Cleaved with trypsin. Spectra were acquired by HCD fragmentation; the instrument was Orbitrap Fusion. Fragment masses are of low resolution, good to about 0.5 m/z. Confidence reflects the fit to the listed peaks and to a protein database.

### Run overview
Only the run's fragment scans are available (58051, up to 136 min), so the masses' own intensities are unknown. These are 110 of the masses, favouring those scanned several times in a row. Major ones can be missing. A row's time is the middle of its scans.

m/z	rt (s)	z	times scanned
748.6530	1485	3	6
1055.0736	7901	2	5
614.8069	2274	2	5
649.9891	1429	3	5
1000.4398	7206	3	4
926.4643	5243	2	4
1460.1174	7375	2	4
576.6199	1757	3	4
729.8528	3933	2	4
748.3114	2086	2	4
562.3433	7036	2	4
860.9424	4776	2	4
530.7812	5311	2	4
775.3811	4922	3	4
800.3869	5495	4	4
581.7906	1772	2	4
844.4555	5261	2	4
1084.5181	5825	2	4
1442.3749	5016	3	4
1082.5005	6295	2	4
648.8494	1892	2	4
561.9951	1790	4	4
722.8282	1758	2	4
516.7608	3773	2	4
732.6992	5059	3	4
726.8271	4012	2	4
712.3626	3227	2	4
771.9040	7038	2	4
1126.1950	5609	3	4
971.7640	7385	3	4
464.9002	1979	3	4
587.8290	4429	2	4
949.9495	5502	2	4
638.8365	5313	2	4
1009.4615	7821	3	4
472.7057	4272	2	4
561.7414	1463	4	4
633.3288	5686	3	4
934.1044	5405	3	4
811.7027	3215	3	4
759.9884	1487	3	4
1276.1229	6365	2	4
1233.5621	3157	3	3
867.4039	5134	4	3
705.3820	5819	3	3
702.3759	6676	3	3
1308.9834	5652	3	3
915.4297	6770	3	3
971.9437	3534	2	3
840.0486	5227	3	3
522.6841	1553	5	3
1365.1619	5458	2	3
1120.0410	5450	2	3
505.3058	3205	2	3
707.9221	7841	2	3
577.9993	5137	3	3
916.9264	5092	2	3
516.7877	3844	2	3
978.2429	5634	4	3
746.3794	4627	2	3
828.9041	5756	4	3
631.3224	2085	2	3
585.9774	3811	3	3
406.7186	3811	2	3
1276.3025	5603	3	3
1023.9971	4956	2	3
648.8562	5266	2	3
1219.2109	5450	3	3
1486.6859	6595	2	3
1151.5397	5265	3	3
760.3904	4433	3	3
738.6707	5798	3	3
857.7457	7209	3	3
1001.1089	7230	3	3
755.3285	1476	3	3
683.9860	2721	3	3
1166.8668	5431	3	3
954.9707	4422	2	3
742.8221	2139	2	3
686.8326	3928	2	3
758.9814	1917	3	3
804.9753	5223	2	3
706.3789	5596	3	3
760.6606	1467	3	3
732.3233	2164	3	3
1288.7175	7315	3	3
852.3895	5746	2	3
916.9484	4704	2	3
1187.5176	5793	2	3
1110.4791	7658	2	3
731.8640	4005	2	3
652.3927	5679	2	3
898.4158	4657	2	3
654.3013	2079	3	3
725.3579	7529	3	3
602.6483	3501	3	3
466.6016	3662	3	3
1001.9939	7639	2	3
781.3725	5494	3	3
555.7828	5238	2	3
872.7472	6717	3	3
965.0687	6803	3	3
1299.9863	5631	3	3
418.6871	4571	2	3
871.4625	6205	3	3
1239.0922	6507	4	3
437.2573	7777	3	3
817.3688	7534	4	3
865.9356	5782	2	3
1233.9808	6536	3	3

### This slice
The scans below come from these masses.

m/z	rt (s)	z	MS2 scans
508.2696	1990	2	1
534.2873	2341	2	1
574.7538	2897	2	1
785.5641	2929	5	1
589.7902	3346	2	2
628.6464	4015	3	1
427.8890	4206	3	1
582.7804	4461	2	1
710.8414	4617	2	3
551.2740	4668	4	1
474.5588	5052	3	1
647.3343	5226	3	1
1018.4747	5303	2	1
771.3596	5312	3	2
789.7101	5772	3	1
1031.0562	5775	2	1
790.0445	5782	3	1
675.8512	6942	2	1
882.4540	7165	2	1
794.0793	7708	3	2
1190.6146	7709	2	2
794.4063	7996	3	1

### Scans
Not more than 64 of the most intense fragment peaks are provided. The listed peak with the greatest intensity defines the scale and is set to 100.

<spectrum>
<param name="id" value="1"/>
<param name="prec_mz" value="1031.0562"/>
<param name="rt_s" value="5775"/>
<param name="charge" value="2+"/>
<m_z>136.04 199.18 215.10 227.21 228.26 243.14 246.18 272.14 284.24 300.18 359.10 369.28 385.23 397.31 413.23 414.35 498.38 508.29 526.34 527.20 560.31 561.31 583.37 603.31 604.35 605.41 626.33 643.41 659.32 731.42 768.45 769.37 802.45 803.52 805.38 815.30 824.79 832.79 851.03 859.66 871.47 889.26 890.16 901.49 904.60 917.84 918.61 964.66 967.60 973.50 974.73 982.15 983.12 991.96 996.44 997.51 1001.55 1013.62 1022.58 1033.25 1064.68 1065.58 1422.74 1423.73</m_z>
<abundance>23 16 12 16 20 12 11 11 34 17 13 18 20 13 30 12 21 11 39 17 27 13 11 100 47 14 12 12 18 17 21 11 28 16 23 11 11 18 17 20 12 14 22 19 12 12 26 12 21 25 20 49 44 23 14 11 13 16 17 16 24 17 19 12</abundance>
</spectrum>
Fragment matches: y_2 at 272.14, y_3 at 359.10, y_5 at 603.31, y_6 at 731.42, y_7 at 802.45, y_8 at 901.49, y_9 at 1064.68, y_13 at 1422.74, y_14^2 at 768.45, b_2 at 227.21, b_3 at 284.24, b_4 at 397.31, b_5 at 526.34, b_5-18 at 508.29, a_2 at 199.18, a_4 at 369.28, a_5 at 498.38, Imm-Y at 136.04, b_5+i at 527.20, y_5+i at 604.35, y_7+i at 803.52, y_9+i at 1065.58, y_13+i at 1423.73
Possible sequences:
- LLGLEIGADDYVAKPFSPR [0.99]

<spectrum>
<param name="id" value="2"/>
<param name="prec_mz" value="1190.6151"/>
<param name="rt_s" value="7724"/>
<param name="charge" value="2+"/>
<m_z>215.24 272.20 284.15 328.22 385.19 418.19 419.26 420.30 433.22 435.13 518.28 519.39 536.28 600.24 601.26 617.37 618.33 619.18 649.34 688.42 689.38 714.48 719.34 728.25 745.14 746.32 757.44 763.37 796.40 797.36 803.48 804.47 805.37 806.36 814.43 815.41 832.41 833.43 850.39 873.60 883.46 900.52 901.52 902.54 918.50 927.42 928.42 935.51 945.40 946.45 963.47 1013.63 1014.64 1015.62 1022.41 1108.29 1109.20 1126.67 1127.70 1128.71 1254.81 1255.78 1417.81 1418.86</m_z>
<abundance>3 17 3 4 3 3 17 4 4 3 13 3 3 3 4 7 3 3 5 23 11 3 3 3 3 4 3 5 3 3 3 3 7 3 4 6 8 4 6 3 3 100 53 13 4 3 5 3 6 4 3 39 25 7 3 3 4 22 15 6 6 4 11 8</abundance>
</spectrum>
Fragment matches: y_2 at 272.20, y_3 at 419.26, y_4 at 518.28, y_5 at 617.37, y_6 at 688.42, y_7 at 803.48, y_8 at 900.52, y_9 at 1013.63, y_10 at 1126.67, y_11 at 1254.81, y_12 at 1417.81, b_2 at 215.24, b_4 at 433.22, b_6 at 649.34, b_7 at 763.37, b_8 at 850.39, b_9 at 963.47, y_8-17 at 883.46, b_3-18 at 328.22, b_7-17 at 746.32, b_8-18 at 832.41, b_9-18 at 945.40, a_9 at 935.51, y_3+i at 420.30, y_4+i at 519.39, y_5+i at 618.33, y_6+i at 689.38, y_8+i at 901.52, y_9+i at 1014.64, y_10+i at 1127.70, y_11+i at 1255.78, y_12+i at 1418.86
Possible sequences:
- LTMSTDNSIYQLLPDAVVFPR [0.99]

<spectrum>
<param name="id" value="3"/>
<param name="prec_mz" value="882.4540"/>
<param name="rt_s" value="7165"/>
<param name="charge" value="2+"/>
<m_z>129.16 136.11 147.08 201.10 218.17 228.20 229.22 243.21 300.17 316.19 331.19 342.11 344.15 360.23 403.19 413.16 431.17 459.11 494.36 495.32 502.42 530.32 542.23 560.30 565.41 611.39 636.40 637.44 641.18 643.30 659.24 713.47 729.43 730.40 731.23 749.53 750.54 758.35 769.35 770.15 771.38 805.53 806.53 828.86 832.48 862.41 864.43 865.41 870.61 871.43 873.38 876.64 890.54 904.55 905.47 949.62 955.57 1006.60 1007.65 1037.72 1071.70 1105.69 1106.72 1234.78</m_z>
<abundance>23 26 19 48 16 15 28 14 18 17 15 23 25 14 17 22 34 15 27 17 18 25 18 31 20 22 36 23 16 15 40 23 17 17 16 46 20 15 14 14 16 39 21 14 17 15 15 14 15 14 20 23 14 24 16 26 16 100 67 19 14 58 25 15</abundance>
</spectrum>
Fragment matches: y_1 at 147.08, y_2 at 218.17, y_3 at 331.19, y_4 at 494.36, y_5 at 565.41, y_6 at 636.40, y_7 at 749.53, y_9 at 949.62, y_10 at 1006.60, y_11 at 1105.69, y_12 at 1234.78, b_2 at 229.22, b_3 at 344.15, b_4 at 459.11, b_5 at 530.32, b_6 at 659.24, b_7 at 758.35, y_1-18 at 129.16, b_6-18 at 641.18, a_2 at 201.10, a_3 at 316.19, a_4 at 431.17, parent-18^2 at 873.38, Imm-Y at 136.11, y_7+i at 750.54, y_10+i at 1007.65, y_11+i at 1106.72
Possible sequences:
- VEDDAEVGSLIAAYLAK [0.99]

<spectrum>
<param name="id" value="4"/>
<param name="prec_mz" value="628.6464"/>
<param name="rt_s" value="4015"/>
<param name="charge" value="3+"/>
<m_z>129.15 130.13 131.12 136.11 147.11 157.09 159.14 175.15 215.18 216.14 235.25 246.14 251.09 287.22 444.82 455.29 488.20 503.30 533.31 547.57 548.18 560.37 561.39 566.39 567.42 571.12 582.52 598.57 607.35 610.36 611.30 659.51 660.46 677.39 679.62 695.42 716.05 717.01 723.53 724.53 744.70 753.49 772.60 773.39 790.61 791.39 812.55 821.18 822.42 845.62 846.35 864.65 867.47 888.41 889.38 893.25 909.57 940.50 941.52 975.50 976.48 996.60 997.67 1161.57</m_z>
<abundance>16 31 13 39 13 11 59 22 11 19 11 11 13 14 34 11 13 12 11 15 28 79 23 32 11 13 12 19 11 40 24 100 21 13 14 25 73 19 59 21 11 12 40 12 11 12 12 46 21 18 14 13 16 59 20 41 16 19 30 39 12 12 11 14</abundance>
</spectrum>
Fragment matches: y_1 at 175.15, y_4 at 548.18, y_5 at 677.39, y_6 at 791.39, y_7 at 888.41, y_7^2 at 444.82, y_8 at 975.50, y_8^2 at 488.20, y_9 at 1161.57, y_15^2 at 864.65, b_6 at 610.36, b_7 at 723.53, b_8 at 909.57, b_8^2 at 455.29, b_9 at 996.60, b_10^2 at 547.57, a_1 at 129.15, b_3^2 or y_1-18 at 157.09, Imm-W at 159.14, b_7+i at 724.53, y_7+i at 889.38, y_8+i at 976.48
Possible sequences:
- RVGSPLLWSPNEEEDR [0.99]

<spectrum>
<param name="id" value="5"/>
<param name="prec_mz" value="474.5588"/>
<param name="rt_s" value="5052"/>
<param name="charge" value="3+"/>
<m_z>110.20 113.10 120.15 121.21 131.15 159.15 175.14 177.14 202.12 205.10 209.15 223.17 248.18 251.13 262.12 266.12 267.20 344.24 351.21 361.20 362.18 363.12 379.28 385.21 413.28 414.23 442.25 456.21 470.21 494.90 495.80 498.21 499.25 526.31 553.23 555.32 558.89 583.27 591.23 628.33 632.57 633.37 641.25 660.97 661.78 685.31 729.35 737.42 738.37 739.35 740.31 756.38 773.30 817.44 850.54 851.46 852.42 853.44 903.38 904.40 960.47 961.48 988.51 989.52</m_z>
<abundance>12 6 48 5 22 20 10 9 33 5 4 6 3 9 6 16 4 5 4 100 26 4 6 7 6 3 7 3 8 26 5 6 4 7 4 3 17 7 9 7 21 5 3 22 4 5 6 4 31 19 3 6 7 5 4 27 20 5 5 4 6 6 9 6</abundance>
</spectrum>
Fragment matches: y_1 at 175.14, y_2 at 361.20, y_4 at 591.23, y_5 at 738.37, y_6 at 851.46, y_7 at 988.51, y_7^2 at 494.90, y_9^2 at 558.89, y_10^2 at 632.57, y_11^2 at 660.97, y_2-17 at 344.24, a_2 at 131.15, Imm-H at 110.20, Imm-F at 120.15, y_2+i at 362.18, y_7+i at 989.52
Possible sequences:
- TGFGAHLFN[+0.9840]DWR [0.90]

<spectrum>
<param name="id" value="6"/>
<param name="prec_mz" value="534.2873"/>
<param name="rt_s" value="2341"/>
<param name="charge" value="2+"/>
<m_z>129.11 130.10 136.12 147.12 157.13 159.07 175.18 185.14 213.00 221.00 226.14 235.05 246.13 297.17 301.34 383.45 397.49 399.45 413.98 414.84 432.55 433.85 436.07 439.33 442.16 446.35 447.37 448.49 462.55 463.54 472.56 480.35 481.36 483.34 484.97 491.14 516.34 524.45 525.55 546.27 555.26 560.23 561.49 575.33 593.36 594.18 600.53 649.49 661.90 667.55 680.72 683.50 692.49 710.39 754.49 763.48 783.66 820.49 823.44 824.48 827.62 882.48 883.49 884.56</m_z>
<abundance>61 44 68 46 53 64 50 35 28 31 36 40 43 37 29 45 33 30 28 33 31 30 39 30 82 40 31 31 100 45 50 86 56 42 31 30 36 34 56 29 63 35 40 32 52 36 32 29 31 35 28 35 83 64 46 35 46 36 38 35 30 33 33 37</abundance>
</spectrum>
Fragment matches: y_1 at 147.12, y_2 at 246.13, y_4 at 480.35, y_5 at 593.36, y_5^2 at 297.17, y_6 at 692.49, y_7 at 763.48, y_8 at 820.49, y_1-18 at 129.11, parent-18^2 at 525.55
Possible sequences:
- GSCGAVLPHVK [0.90]

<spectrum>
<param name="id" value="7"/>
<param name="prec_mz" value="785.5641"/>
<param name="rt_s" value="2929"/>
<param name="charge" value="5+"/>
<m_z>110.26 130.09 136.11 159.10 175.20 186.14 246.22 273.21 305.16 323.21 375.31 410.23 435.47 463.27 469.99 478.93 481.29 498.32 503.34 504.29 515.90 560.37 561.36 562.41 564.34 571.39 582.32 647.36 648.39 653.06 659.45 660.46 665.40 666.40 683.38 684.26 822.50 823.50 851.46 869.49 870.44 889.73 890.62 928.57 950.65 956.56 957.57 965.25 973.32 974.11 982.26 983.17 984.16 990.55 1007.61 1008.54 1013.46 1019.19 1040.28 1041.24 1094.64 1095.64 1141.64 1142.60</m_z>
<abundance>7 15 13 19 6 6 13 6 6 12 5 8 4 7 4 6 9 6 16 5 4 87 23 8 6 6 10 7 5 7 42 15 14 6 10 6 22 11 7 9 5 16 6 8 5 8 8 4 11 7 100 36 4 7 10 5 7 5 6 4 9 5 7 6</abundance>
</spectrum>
Fragment matches: no ion series assigned
Possible sequences: unidentified

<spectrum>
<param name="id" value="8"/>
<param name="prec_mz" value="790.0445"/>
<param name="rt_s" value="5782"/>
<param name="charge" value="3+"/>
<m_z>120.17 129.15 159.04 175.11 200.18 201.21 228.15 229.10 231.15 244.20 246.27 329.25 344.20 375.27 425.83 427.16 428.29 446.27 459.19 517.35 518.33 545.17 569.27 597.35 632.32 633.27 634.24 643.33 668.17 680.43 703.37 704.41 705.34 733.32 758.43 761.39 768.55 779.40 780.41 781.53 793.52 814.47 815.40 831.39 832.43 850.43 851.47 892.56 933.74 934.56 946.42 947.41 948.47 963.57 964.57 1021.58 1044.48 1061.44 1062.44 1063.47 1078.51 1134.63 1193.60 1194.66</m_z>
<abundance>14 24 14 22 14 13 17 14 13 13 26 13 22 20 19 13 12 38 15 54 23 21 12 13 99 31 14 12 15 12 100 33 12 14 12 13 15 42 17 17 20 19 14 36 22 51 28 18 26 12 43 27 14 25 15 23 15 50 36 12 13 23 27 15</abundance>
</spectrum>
Fragment matches: y_1 at 175.11, y_2 at 246.27, y_3 at 375.27, y_4 at 446.27, y_5 at 517.35, y_7 at 703.37, y_8 at 831.39, y_9 at 946.42, y_10 at 1061.44, b_3 at 329.25, b_5 at 545.17, b_7 at 779.40, b_8 at 850.43, b_8^2 at 425.83, b_9 at 963.57, b_10 at 1078.51, b_11 at 1193.60, b_11^2 at 597.35, y_2-18 at 228.15, b_7-18 at 761.39, y_6 or b_6 at 632.32, Imm-F at 120.17, y_5+i at 518.33, y_7+i at 704.41, b_7+i at 780.41, b_8+i at 851.47, y_9+i at 947.41, b_9+i at 964.57, y_10+i at 1062.44, b_11+i at 1194.66
Possible sequences:
- KISCLSFALDDLDDQADAAEAR at M+1 [0.90]

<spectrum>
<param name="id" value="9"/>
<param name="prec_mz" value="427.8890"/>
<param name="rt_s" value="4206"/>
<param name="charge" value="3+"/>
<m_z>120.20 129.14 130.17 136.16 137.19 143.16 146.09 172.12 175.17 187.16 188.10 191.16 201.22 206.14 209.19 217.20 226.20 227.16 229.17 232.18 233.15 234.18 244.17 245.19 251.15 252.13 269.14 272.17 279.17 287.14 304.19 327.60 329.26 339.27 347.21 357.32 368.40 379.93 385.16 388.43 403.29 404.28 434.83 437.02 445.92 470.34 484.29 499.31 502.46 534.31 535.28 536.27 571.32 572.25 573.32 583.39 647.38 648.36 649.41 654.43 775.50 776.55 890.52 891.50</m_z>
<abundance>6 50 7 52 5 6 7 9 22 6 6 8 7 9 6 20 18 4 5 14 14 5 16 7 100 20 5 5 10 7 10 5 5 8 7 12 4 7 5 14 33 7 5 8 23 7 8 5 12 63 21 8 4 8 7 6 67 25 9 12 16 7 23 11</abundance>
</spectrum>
Fragment matches: y_1 at 175.17, y_2 at 304.19, y_3 at 403.29, y_4 at 534.31, y_5 at 647.38, y_6 at 775.50, y_6^2 at 388.43, y_7 at 890.52, y_7^2 at 445.92, y_8^2 at 502.46, b_2 at 279.17, y_2-17 at 287.14, y_7-18^2 at 437.02, a_2 at 251.15, Imm-Y at 136.16, y_3+i at 404.28, y_4+i at 535.28, y_5+i at 648.36, y_6+i at 776.55, y_7+i at 891.50
Possible sequences:
- DYIDKLMVER [0.99]

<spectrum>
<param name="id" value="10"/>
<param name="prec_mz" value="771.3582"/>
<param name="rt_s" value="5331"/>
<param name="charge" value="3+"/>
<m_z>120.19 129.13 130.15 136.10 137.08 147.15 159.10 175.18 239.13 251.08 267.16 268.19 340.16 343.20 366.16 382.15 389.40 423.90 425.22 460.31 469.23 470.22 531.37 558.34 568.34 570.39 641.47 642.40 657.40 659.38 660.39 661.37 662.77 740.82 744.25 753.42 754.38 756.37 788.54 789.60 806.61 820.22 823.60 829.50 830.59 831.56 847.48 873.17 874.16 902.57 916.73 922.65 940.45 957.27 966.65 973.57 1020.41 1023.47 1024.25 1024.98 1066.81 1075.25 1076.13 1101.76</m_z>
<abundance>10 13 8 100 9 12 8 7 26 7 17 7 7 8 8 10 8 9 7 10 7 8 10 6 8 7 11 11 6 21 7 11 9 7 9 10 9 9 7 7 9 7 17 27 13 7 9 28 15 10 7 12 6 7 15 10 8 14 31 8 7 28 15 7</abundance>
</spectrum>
Fragment matches: y_1 at 147.15, y_3 at 389.40, y_4 at 460.31, y_5 at 531.37, y_6 at 659.38, y_8 at 829.50, y_15^2 at 823.60, y_16^2 at 873.17, y_17^2 at 922.65, y_19^2 at 1023.47, y_20^2 at 1075.25, b_2 at 267.16, b_3 at 382.15, b_4 at 469.23, b_9 at 1020.41, y_1-18 at 129.13, y_6-18 at 641.47, y_9-17 at 940.45, a_2 at 239.13, Imm-Y at 136.10, y_6+i at 660.39, y_8+i at 830.59
Possible sequences:
- YCDSVVCHIN[+0.9840]GYQGIQAALEK [0.85]

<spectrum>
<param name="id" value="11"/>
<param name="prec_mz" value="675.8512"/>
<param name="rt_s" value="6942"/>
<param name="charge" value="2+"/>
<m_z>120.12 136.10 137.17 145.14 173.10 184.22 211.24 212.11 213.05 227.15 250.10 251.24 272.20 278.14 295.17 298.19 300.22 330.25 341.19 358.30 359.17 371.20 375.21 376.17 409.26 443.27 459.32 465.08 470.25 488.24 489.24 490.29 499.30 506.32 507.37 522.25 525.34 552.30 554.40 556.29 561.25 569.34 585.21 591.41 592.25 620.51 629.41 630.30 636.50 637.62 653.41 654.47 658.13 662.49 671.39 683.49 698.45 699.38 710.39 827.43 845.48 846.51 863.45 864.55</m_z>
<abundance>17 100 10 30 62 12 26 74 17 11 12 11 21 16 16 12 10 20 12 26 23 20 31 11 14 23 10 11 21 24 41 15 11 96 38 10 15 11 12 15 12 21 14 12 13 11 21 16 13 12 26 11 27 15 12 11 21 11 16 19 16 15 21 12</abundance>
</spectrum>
Fragment matches: y_2 at 295.17, y_3 at 409.26, y_4 at 506.32, y_5 at 653.41, y_7 at 863.45, b_2 at 173.10, b_3 at 272.20, b_4 at 359.17, b_5 at 488.24, b_6 at 585.21, b_7 at 698.45, b_8 at 845.48, y_4-17 at 489.24, b_4-18 at 341.19, b_5-18 at 470.25, b_8-18 at 827.43, a_2 at 145.14, Imm-F at 120.12, Imm-Y at 136.10, y_4-17+i at 490.29, y_4+i at 507.37, y_5+i at 654.47, b_7+i at 699.38, y_7+i at 864.55
Possible sequences:
- TAVSEPLFPNYL [0.99]

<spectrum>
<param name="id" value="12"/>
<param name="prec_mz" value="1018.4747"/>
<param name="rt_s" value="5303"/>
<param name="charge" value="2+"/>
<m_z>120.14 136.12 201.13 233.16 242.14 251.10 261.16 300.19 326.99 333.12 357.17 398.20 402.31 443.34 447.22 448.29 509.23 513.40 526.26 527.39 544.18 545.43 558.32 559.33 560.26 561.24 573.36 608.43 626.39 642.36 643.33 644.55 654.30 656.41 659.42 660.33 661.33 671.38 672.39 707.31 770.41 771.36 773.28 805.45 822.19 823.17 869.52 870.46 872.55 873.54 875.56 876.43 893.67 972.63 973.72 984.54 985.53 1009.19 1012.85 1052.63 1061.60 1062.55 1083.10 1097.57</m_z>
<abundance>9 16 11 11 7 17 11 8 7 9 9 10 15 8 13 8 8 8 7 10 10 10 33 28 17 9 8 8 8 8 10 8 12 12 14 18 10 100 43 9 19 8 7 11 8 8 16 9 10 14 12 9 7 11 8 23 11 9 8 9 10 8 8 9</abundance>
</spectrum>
Fragment matches: y_3 at 402.31, y_6 at 671.38, y_7 at 770.41, y_8 at 869.52, y_9 at 984.54, y_10 at 1097.57, b_6 at 544.18, b_7 at 707.31, y_6-17 at 654.30, b_5-18 at 398.20, b_6-18 at 526.26, Imm-Y at 136.12, y_6+i at 672.39, y_7+i at 771.36, y_8+i at 870.46, y_9+i at 985.53
Possible sequences:
- GSAEAQYCELDVVPGDLNR [0.90]

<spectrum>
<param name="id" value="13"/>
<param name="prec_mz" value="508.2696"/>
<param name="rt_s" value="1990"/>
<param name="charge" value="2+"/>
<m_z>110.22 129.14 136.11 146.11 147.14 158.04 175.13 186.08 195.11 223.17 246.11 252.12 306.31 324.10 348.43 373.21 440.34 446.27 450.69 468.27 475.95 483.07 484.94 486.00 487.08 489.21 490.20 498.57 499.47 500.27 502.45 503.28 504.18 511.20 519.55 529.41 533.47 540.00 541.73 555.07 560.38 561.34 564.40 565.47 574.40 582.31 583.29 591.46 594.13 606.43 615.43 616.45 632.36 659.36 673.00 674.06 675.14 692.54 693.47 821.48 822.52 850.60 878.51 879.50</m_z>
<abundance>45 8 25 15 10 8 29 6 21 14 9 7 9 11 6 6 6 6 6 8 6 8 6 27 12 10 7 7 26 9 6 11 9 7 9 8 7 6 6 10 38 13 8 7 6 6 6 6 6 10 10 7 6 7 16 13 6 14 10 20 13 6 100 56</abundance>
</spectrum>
Fragment matches: y_1 at 175.13, y_4 at 529.41, y_5 at 692.54, y_6 at 821.48, y_7 at 878.51, b_2 at 195.11, b_3 at 324.10, y_1-17 at 158.04, b_5-18 at 582.31, b_5-17 at 583.29, parent-18^2 at 499.47, Imm-Y at 136.11, y_6+i at 822.52, y_7+i at 879.50
Possible sequences:
- HGEYLQIR [0.99]

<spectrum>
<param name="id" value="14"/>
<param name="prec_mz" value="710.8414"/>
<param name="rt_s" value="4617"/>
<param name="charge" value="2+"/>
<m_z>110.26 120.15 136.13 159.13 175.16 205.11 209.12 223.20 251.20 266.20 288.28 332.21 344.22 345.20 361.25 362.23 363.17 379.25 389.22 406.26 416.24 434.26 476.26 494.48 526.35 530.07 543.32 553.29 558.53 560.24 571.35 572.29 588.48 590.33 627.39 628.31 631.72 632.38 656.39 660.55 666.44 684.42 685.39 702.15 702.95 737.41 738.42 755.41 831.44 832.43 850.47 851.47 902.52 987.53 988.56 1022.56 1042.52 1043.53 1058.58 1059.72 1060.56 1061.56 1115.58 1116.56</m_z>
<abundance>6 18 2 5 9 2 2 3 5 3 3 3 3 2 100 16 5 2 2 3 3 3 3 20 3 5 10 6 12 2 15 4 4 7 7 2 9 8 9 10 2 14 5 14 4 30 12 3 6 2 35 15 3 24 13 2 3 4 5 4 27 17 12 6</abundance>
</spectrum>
Compared with scan 5, the neutral mass is about 0.99 Da lighter. Recurring here: that scan's y_1, y_2, y_7^2, y_9^2 and y_11^2.
Fragment matches: y_1 at 175.16, y_2 at 361.25, y_3 at 476.26, y_4 at 590.33, y_5 at 737.41, y_6 at 850.47, y_7 at 987.53, y_7^2 at 494.48, y_8 at 1058.58, y_9 at 1115.58, y_9^2 at 558.53, y_10^2 at 631.72, y_11^2 at 660.55, b_4 at 363.17, b_5 at 434.26, b_6 at 571.35, b_7 at 684.42, b_8 at 831.44, b_10 at 1060.56, y_2-17 at 344.22, b_3-18 at 288.28, b_5-18 at 416.24, b_6-18 at 553.29, b_7-18 at 666.44, b_10-18 at 1042.52, b_10-17 at 1043.53, a_5 at 406.26, a_6 at 543.32, a_7 at 656.39, parent-18^2 at 702.15, Imm-H at 110.26, Imm-F at 120.15, y_2+i at 362.23, b_7+i at 685.39, y_5+i at 738.42, y_6+i at 851.47, y_7+i at 988.56, y_8+i at 1059.72, b_10+i at 1061.56, y_9+i at 1116.56
Possible sequences:
- TGFGAHLFNDWR [0.99]

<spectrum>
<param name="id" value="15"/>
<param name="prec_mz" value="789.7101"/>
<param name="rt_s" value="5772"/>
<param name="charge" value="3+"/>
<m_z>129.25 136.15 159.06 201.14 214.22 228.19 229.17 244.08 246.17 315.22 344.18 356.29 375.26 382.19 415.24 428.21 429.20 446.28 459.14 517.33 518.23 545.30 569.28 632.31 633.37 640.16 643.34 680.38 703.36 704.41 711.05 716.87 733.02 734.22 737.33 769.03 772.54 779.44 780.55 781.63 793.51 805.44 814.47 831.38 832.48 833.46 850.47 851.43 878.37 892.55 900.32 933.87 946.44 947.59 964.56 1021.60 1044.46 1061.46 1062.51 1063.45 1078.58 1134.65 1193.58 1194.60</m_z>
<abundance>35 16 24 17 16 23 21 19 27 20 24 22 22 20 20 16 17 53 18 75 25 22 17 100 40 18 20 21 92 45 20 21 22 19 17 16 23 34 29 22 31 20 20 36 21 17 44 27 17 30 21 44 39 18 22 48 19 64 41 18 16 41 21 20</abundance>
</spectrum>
Fragment matches: y_2 at 246.17, y_3 at 375.26, y_4 at 446.28, y_5 at 517.33, y_7 at 703.36, y_8 at 831.38, y_9 at 946.44, y_10 at 1061.46, b_5 at 545.30, b_7 at 779.44, b_8 at 850.47, b_10 at 1078.58, b_11 at 1193.58, b_14^2 at 769.03, y_2-18 at 228.19, y_4-18 at 428.21, y_4-17 at 429.20, y_10-17 at 1044.46, b_4-17 at 415.24, a_2 at 214.22, y_6 or b_6 at 632.31, y_5+i at 518.23, y_7+i at 704.41, b_8+i at 851.43, y_9+i at 947.59, y_10+i at 1062.51, b_11+i at 1194.60
Possible sequences:
- KISCLSFALDDLDDQADAAEAR [0.90]

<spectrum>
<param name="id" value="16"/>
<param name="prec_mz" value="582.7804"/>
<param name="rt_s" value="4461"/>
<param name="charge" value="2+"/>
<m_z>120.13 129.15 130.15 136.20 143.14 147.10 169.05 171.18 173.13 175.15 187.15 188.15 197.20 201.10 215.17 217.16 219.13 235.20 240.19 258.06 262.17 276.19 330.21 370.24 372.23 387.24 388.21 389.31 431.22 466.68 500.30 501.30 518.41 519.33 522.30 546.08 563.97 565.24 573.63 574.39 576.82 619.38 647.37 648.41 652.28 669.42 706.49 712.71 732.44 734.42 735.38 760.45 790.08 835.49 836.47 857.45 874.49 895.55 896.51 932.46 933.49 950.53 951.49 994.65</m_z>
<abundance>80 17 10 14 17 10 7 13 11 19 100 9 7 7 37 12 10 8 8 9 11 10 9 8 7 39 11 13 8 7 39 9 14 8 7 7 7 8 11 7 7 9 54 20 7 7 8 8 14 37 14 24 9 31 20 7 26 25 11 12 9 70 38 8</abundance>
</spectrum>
Fragment matches: y_1 at 175.15, y_3 at 387.24, y_4 at 500.30, y_5 at 647.37, y_6 at 734.42, y_7 at 835.49, y_8 at 950.53, b_2 at 215.17, b_3 at 330.21, b_4 at 431.22, y_3-17 at 370.24, y_8-18 at 932.46, b_2-18 at 197.20, b_7-18 at 760.45, b_8-18 at 857.45, a_2 at 187.15, Imm-F at 120.13, y_3+i at 388.21, y_4+i at 501.30, y_5+i at 648.41, y_6+i at 735.38, y_7+i at 836.47, y_8+i at 951.49
Possible sequences:
- DVDTSFLPDR [0.99]

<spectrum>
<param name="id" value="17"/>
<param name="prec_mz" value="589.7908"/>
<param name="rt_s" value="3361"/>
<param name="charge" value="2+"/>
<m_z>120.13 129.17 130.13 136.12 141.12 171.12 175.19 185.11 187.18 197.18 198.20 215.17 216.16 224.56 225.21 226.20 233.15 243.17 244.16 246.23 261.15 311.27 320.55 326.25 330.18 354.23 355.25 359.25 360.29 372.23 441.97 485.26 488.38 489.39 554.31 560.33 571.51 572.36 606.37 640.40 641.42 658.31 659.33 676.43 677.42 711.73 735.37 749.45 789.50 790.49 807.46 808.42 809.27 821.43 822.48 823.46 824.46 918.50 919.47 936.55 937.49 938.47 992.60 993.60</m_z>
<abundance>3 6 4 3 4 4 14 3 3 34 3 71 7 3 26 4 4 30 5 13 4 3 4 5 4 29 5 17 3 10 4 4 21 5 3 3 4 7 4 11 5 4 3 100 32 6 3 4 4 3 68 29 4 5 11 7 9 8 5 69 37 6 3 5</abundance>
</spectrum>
Fragment matches: y_1 at 175.19, y_2 at 246.23, y_3 at 359.25, y_4 at 488.38, y_6 at 676.43, y_7 at 807.46, y_8 at 936.55, b_2 at 243.17, b_3 at 372.23, y_6-18 at 658.31, y_7-18 at 789.50, y_8-18 at 918.50, b_2-18 at 225.21, b_3-18 at 354.23, b_4-18 at 485.26, a_2 at 215.17, y_3+i at 360.29, y_4+i at 489.39, y_6+i at 677.42, y_7+i at 808.42, y_8+i at 937.49
Possible sequences:
- ELEMSTEIAR [0.99]

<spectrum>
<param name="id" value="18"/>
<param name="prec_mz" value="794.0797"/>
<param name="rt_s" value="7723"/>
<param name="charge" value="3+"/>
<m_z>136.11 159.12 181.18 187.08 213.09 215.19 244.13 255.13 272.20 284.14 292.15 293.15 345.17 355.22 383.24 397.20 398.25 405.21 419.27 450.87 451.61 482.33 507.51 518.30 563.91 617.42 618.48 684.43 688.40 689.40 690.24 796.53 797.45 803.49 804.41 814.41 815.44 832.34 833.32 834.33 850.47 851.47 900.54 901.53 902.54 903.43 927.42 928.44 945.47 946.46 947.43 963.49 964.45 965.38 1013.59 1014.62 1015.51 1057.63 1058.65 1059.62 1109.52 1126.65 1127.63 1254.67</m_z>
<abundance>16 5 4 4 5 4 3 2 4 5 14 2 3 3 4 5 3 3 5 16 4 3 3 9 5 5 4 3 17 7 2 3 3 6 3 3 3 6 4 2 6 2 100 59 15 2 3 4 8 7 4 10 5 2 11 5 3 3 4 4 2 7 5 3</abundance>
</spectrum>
Same neutral mass as scan 2, in a different charge state and at about the same time. Shared peaks include that scan's y_2, y_3, y_4, y_5, y_6, y_7, y_8 and y_9.
Fragment matches: y_2 at 272.20, y_3 at 419.27, y_4 at 518.30, y_5 at 617.42, y_6 at 688.40, y_7 at 803.49, y_8 at 900.54, y_8^2 at 450.87, y_9 at 1013.59, b_2 at 215.19, b_8 at 850.47, b_9 at 963.49, b_12^2 at 684.43, y_2-17 at 255.13, b_9-18 at 945.47, a_4 at 405.21, Imm-Y at 136.11, y_6+i at 689.40, y_7+i at 804.41, b_8+i at 851.47, y_8+i at 901.53, b_9+i at 964.45, y_9+i at 1014.62
Possible sequences:
- LTMSTDNSIYQLLPDAVVFPR [0.99]

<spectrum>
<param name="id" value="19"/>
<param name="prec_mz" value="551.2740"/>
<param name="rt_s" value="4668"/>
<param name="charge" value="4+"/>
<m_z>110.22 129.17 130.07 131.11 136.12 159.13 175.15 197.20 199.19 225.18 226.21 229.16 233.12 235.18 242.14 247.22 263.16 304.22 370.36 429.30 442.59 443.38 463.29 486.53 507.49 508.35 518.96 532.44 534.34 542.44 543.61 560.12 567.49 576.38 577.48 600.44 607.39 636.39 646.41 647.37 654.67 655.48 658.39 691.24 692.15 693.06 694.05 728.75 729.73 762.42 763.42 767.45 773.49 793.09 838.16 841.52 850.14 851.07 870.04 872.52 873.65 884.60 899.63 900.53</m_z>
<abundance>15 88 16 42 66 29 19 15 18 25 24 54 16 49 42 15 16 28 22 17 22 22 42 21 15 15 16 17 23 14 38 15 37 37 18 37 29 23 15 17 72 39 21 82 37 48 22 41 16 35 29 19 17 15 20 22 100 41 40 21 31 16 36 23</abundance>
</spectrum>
Fragment matches: y_1 at 175.15, y_4 at 463.29, y_5 at 576.38, y_6 at 762.42, y_10^2 at 636.39, y_11^2 at 693.06, y_12^2 at 728.75, y_13^2 at 793.09, y_14^2 at 850.14, y_16^3 at 654.67, b_2 at 242.14, b_2-17 at 225.18, y_15^2 or y_7 at 899.63, Imm-H at 110.22, Imm-Y at 136.12, Imm-W at 159.13, y_5+i at 577.48
Possible sequences:
- LQYVNEALKDEHWICGQR [0.90]

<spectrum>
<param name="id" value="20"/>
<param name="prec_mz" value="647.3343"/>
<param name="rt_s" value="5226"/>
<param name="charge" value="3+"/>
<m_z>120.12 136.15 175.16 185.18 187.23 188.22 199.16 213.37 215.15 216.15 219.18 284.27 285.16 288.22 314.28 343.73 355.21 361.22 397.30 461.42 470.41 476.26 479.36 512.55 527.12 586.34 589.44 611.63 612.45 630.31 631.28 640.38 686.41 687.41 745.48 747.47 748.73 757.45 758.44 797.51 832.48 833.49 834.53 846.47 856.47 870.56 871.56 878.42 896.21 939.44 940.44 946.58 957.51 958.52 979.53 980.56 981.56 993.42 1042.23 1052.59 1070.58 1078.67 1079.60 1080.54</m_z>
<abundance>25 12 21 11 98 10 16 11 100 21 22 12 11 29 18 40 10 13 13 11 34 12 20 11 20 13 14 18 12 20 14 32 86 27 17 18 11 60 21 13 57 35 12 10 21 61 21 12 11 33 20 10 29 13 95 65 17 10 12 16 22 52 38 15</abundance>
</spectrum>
Fragment matches: y_1 at 175.16, y_3 at 361.22, y_4 at 476.26, y_5 at 589.44, y_6 at 686.41, y_6^2 at 343.73, y_7 at 757.45, y_8 at 870.56, b_5 at 640.38, b_7 at 856.47, b_8 at 957.51, b_8^2 at 479.36, b_9 at 1070.58, b_8-18^2 at 470.41, b_9-18 at 1052.59, Imm-F at 120.12, y_6+i at 687.41, y_7+i at 758.44, y_8+i at 871.56, b_8+i at 958.52
Possible sequences:
- HFQNLSETLIAPLDADR [0.99]

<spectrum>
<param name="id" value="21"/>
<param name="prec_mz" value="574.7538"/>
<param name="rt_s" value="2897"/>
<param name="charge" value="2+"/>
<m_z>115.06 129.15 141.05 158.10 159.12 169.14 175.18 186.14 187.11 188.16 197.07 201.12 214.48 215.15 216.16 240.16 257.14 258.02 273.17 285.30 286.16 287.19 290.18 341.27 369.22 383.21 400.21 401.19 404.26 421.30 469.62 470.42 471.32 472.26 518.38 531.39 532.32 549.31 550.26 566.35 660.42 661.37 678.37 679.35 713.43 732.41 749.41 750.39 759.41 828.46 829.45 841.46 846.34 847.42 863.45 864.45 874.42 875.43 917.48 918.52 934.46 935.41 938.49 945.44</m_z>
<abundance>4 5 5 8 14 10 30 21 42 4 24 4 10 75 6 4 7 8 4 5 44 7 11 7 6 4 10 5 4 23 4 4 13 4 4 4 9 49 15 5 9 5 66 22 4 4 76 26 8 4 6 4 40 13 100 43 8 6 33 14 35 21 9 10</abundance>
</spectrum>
Fragment matches: y_1 at 175.18, y_2 at 290.18, y_3 at 421.30, y_4 at 549.31, y_5 at 678.37, y_6 at 749.41, y_7 at 863.45, y_8 at 934.46, b_2 at 215.15, b_3 at 286.16, b_4 at 400.21, b_5 at 471.32, y_1-17 at 158.10, y_2-17 at 273.17, y_3-17 at 404.26, y_4-18 at 531.39, y_4-17 at 532.32, y_5-18 at 660.42, y_6-17 at 732.41, y_8-17 at 917.48, b_2-18 at 197.07, b_4-17 at 383.21, b_8-18 at 841.46, a_2 at 187.11, b_5+i at 472.26, y_4+i at 550.26, y_5+i at 679.35, y_6+i at 750.39, y_7+i at 864.45, y_8-17+i at 918.52, y_8+i at 935.41
Possible sequences:
- [+27.9949]-SVANAEQMDR [0.80]
- S[+27.9949]VANAEQMDR [0.10]
The fragments leave the site open.

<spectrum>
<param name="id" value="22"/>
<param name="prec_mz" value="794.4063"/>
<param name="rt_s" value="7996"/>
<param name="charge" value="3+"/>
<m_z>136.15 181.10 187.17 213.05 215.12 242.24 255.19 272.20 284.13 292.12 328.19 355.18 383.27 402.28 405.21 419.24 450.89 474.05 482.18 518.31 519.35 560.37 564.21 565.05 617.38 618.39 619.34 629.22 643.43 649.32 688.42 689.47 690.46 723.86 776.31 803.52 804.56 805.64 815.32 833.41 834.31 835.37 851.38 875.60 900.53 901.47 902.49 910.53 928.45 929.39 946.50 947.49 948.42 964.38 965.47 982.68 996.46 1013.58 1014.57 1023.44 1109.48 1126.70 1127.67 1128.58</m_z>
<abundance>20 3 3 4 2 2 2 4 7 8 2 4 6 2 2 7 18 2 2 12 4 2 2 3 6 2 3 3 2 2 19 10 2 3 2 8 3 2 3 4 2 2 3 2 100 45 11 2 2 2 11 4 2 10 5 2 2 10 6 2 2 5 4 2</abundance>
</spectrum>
Compared with scan 18, the neutral mass is about 0.98 Da heavier. Shared peaks include that scan's y_3, y_4, y_5, y_6, y_7, y_8, y_8^2 and y_9.
Fragment matches: y_2 at 272.20, y_3 at 419.24, y_4 at 518.31, y_5 at 617.38, y_6 at 688.42, y_7 at 803.52, y_8 at 900.53, y_8^2 at 450.89, y_9 at 1013.58, y_10 at 1126.70, b_2 at 215.12, b_6 at 649.32, b_8 at 851.38, b_9 at 964.38, b_3-18 at 328.19, b_8-18 at 833.41, b_9-18 at 946.50, b_10-18 at 1109.48, a_2 at 187.17, a_4 at 405.21, Imm-Y at 136.15, y_4+i at 519.35, y_5+i at 618.39, y_6+i at 689.47, y_7+i at 804.56, y_8+i at 901.47, b_9+i at 965.47, y_9+i at 1014.57, y_10+i at 1127.67
Possible sequences:
- LTMSTDN[+0.9840]SIYQLLPDAVVFPR [0.90]

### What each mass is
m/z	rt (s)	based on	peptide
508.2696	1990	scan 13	HGEYLQIR
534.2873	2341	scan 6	GSCGAVLPHVK
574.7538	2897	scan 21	[+27.9949]-SVANAEQMDR (site uncertain)
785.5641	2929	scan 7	unknown
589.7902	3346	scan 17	ELEMSTEIAR
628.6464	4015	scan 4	RVGSPLLWSPNEEEDR
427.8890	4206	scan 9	DYIDKLMVER
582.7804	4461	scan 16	DVDTSFLPDR
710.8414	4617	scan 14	TGFGAHLFNDWR
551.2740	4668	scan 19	LQYVNEALKDEHWICGQR
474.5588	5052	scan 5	TGFGAHLFN[+0.9840]DWR
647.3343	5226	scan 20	HFQNLSETLIAPLDADR
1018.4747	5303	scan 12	GSAEAQYCELDVVPGDLNR
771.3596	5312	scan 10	YCDSVVCHIN[+0.9840]GYQGIQAALEK
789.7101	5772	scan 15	KISCLSFALDDLDDQADAAEAR
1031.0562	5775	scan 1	LLGLEIGADDYVAKPFSPR
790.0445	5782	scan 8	KISCLSFALDDLDDQADAAEAR at M+1
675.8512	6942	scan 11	TAVSEPLFPNYL
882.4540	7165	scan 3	VEDDAEVGSLIAAYLAK
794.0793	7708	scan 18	LTMSTDNSIYQLLPDAVVFPR
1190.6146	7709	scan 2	LTMSTDNSIYQLLPDAVVFPR
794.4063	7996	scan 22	LTMSTDN[+0.9840]SIYQLLPDAVVFPR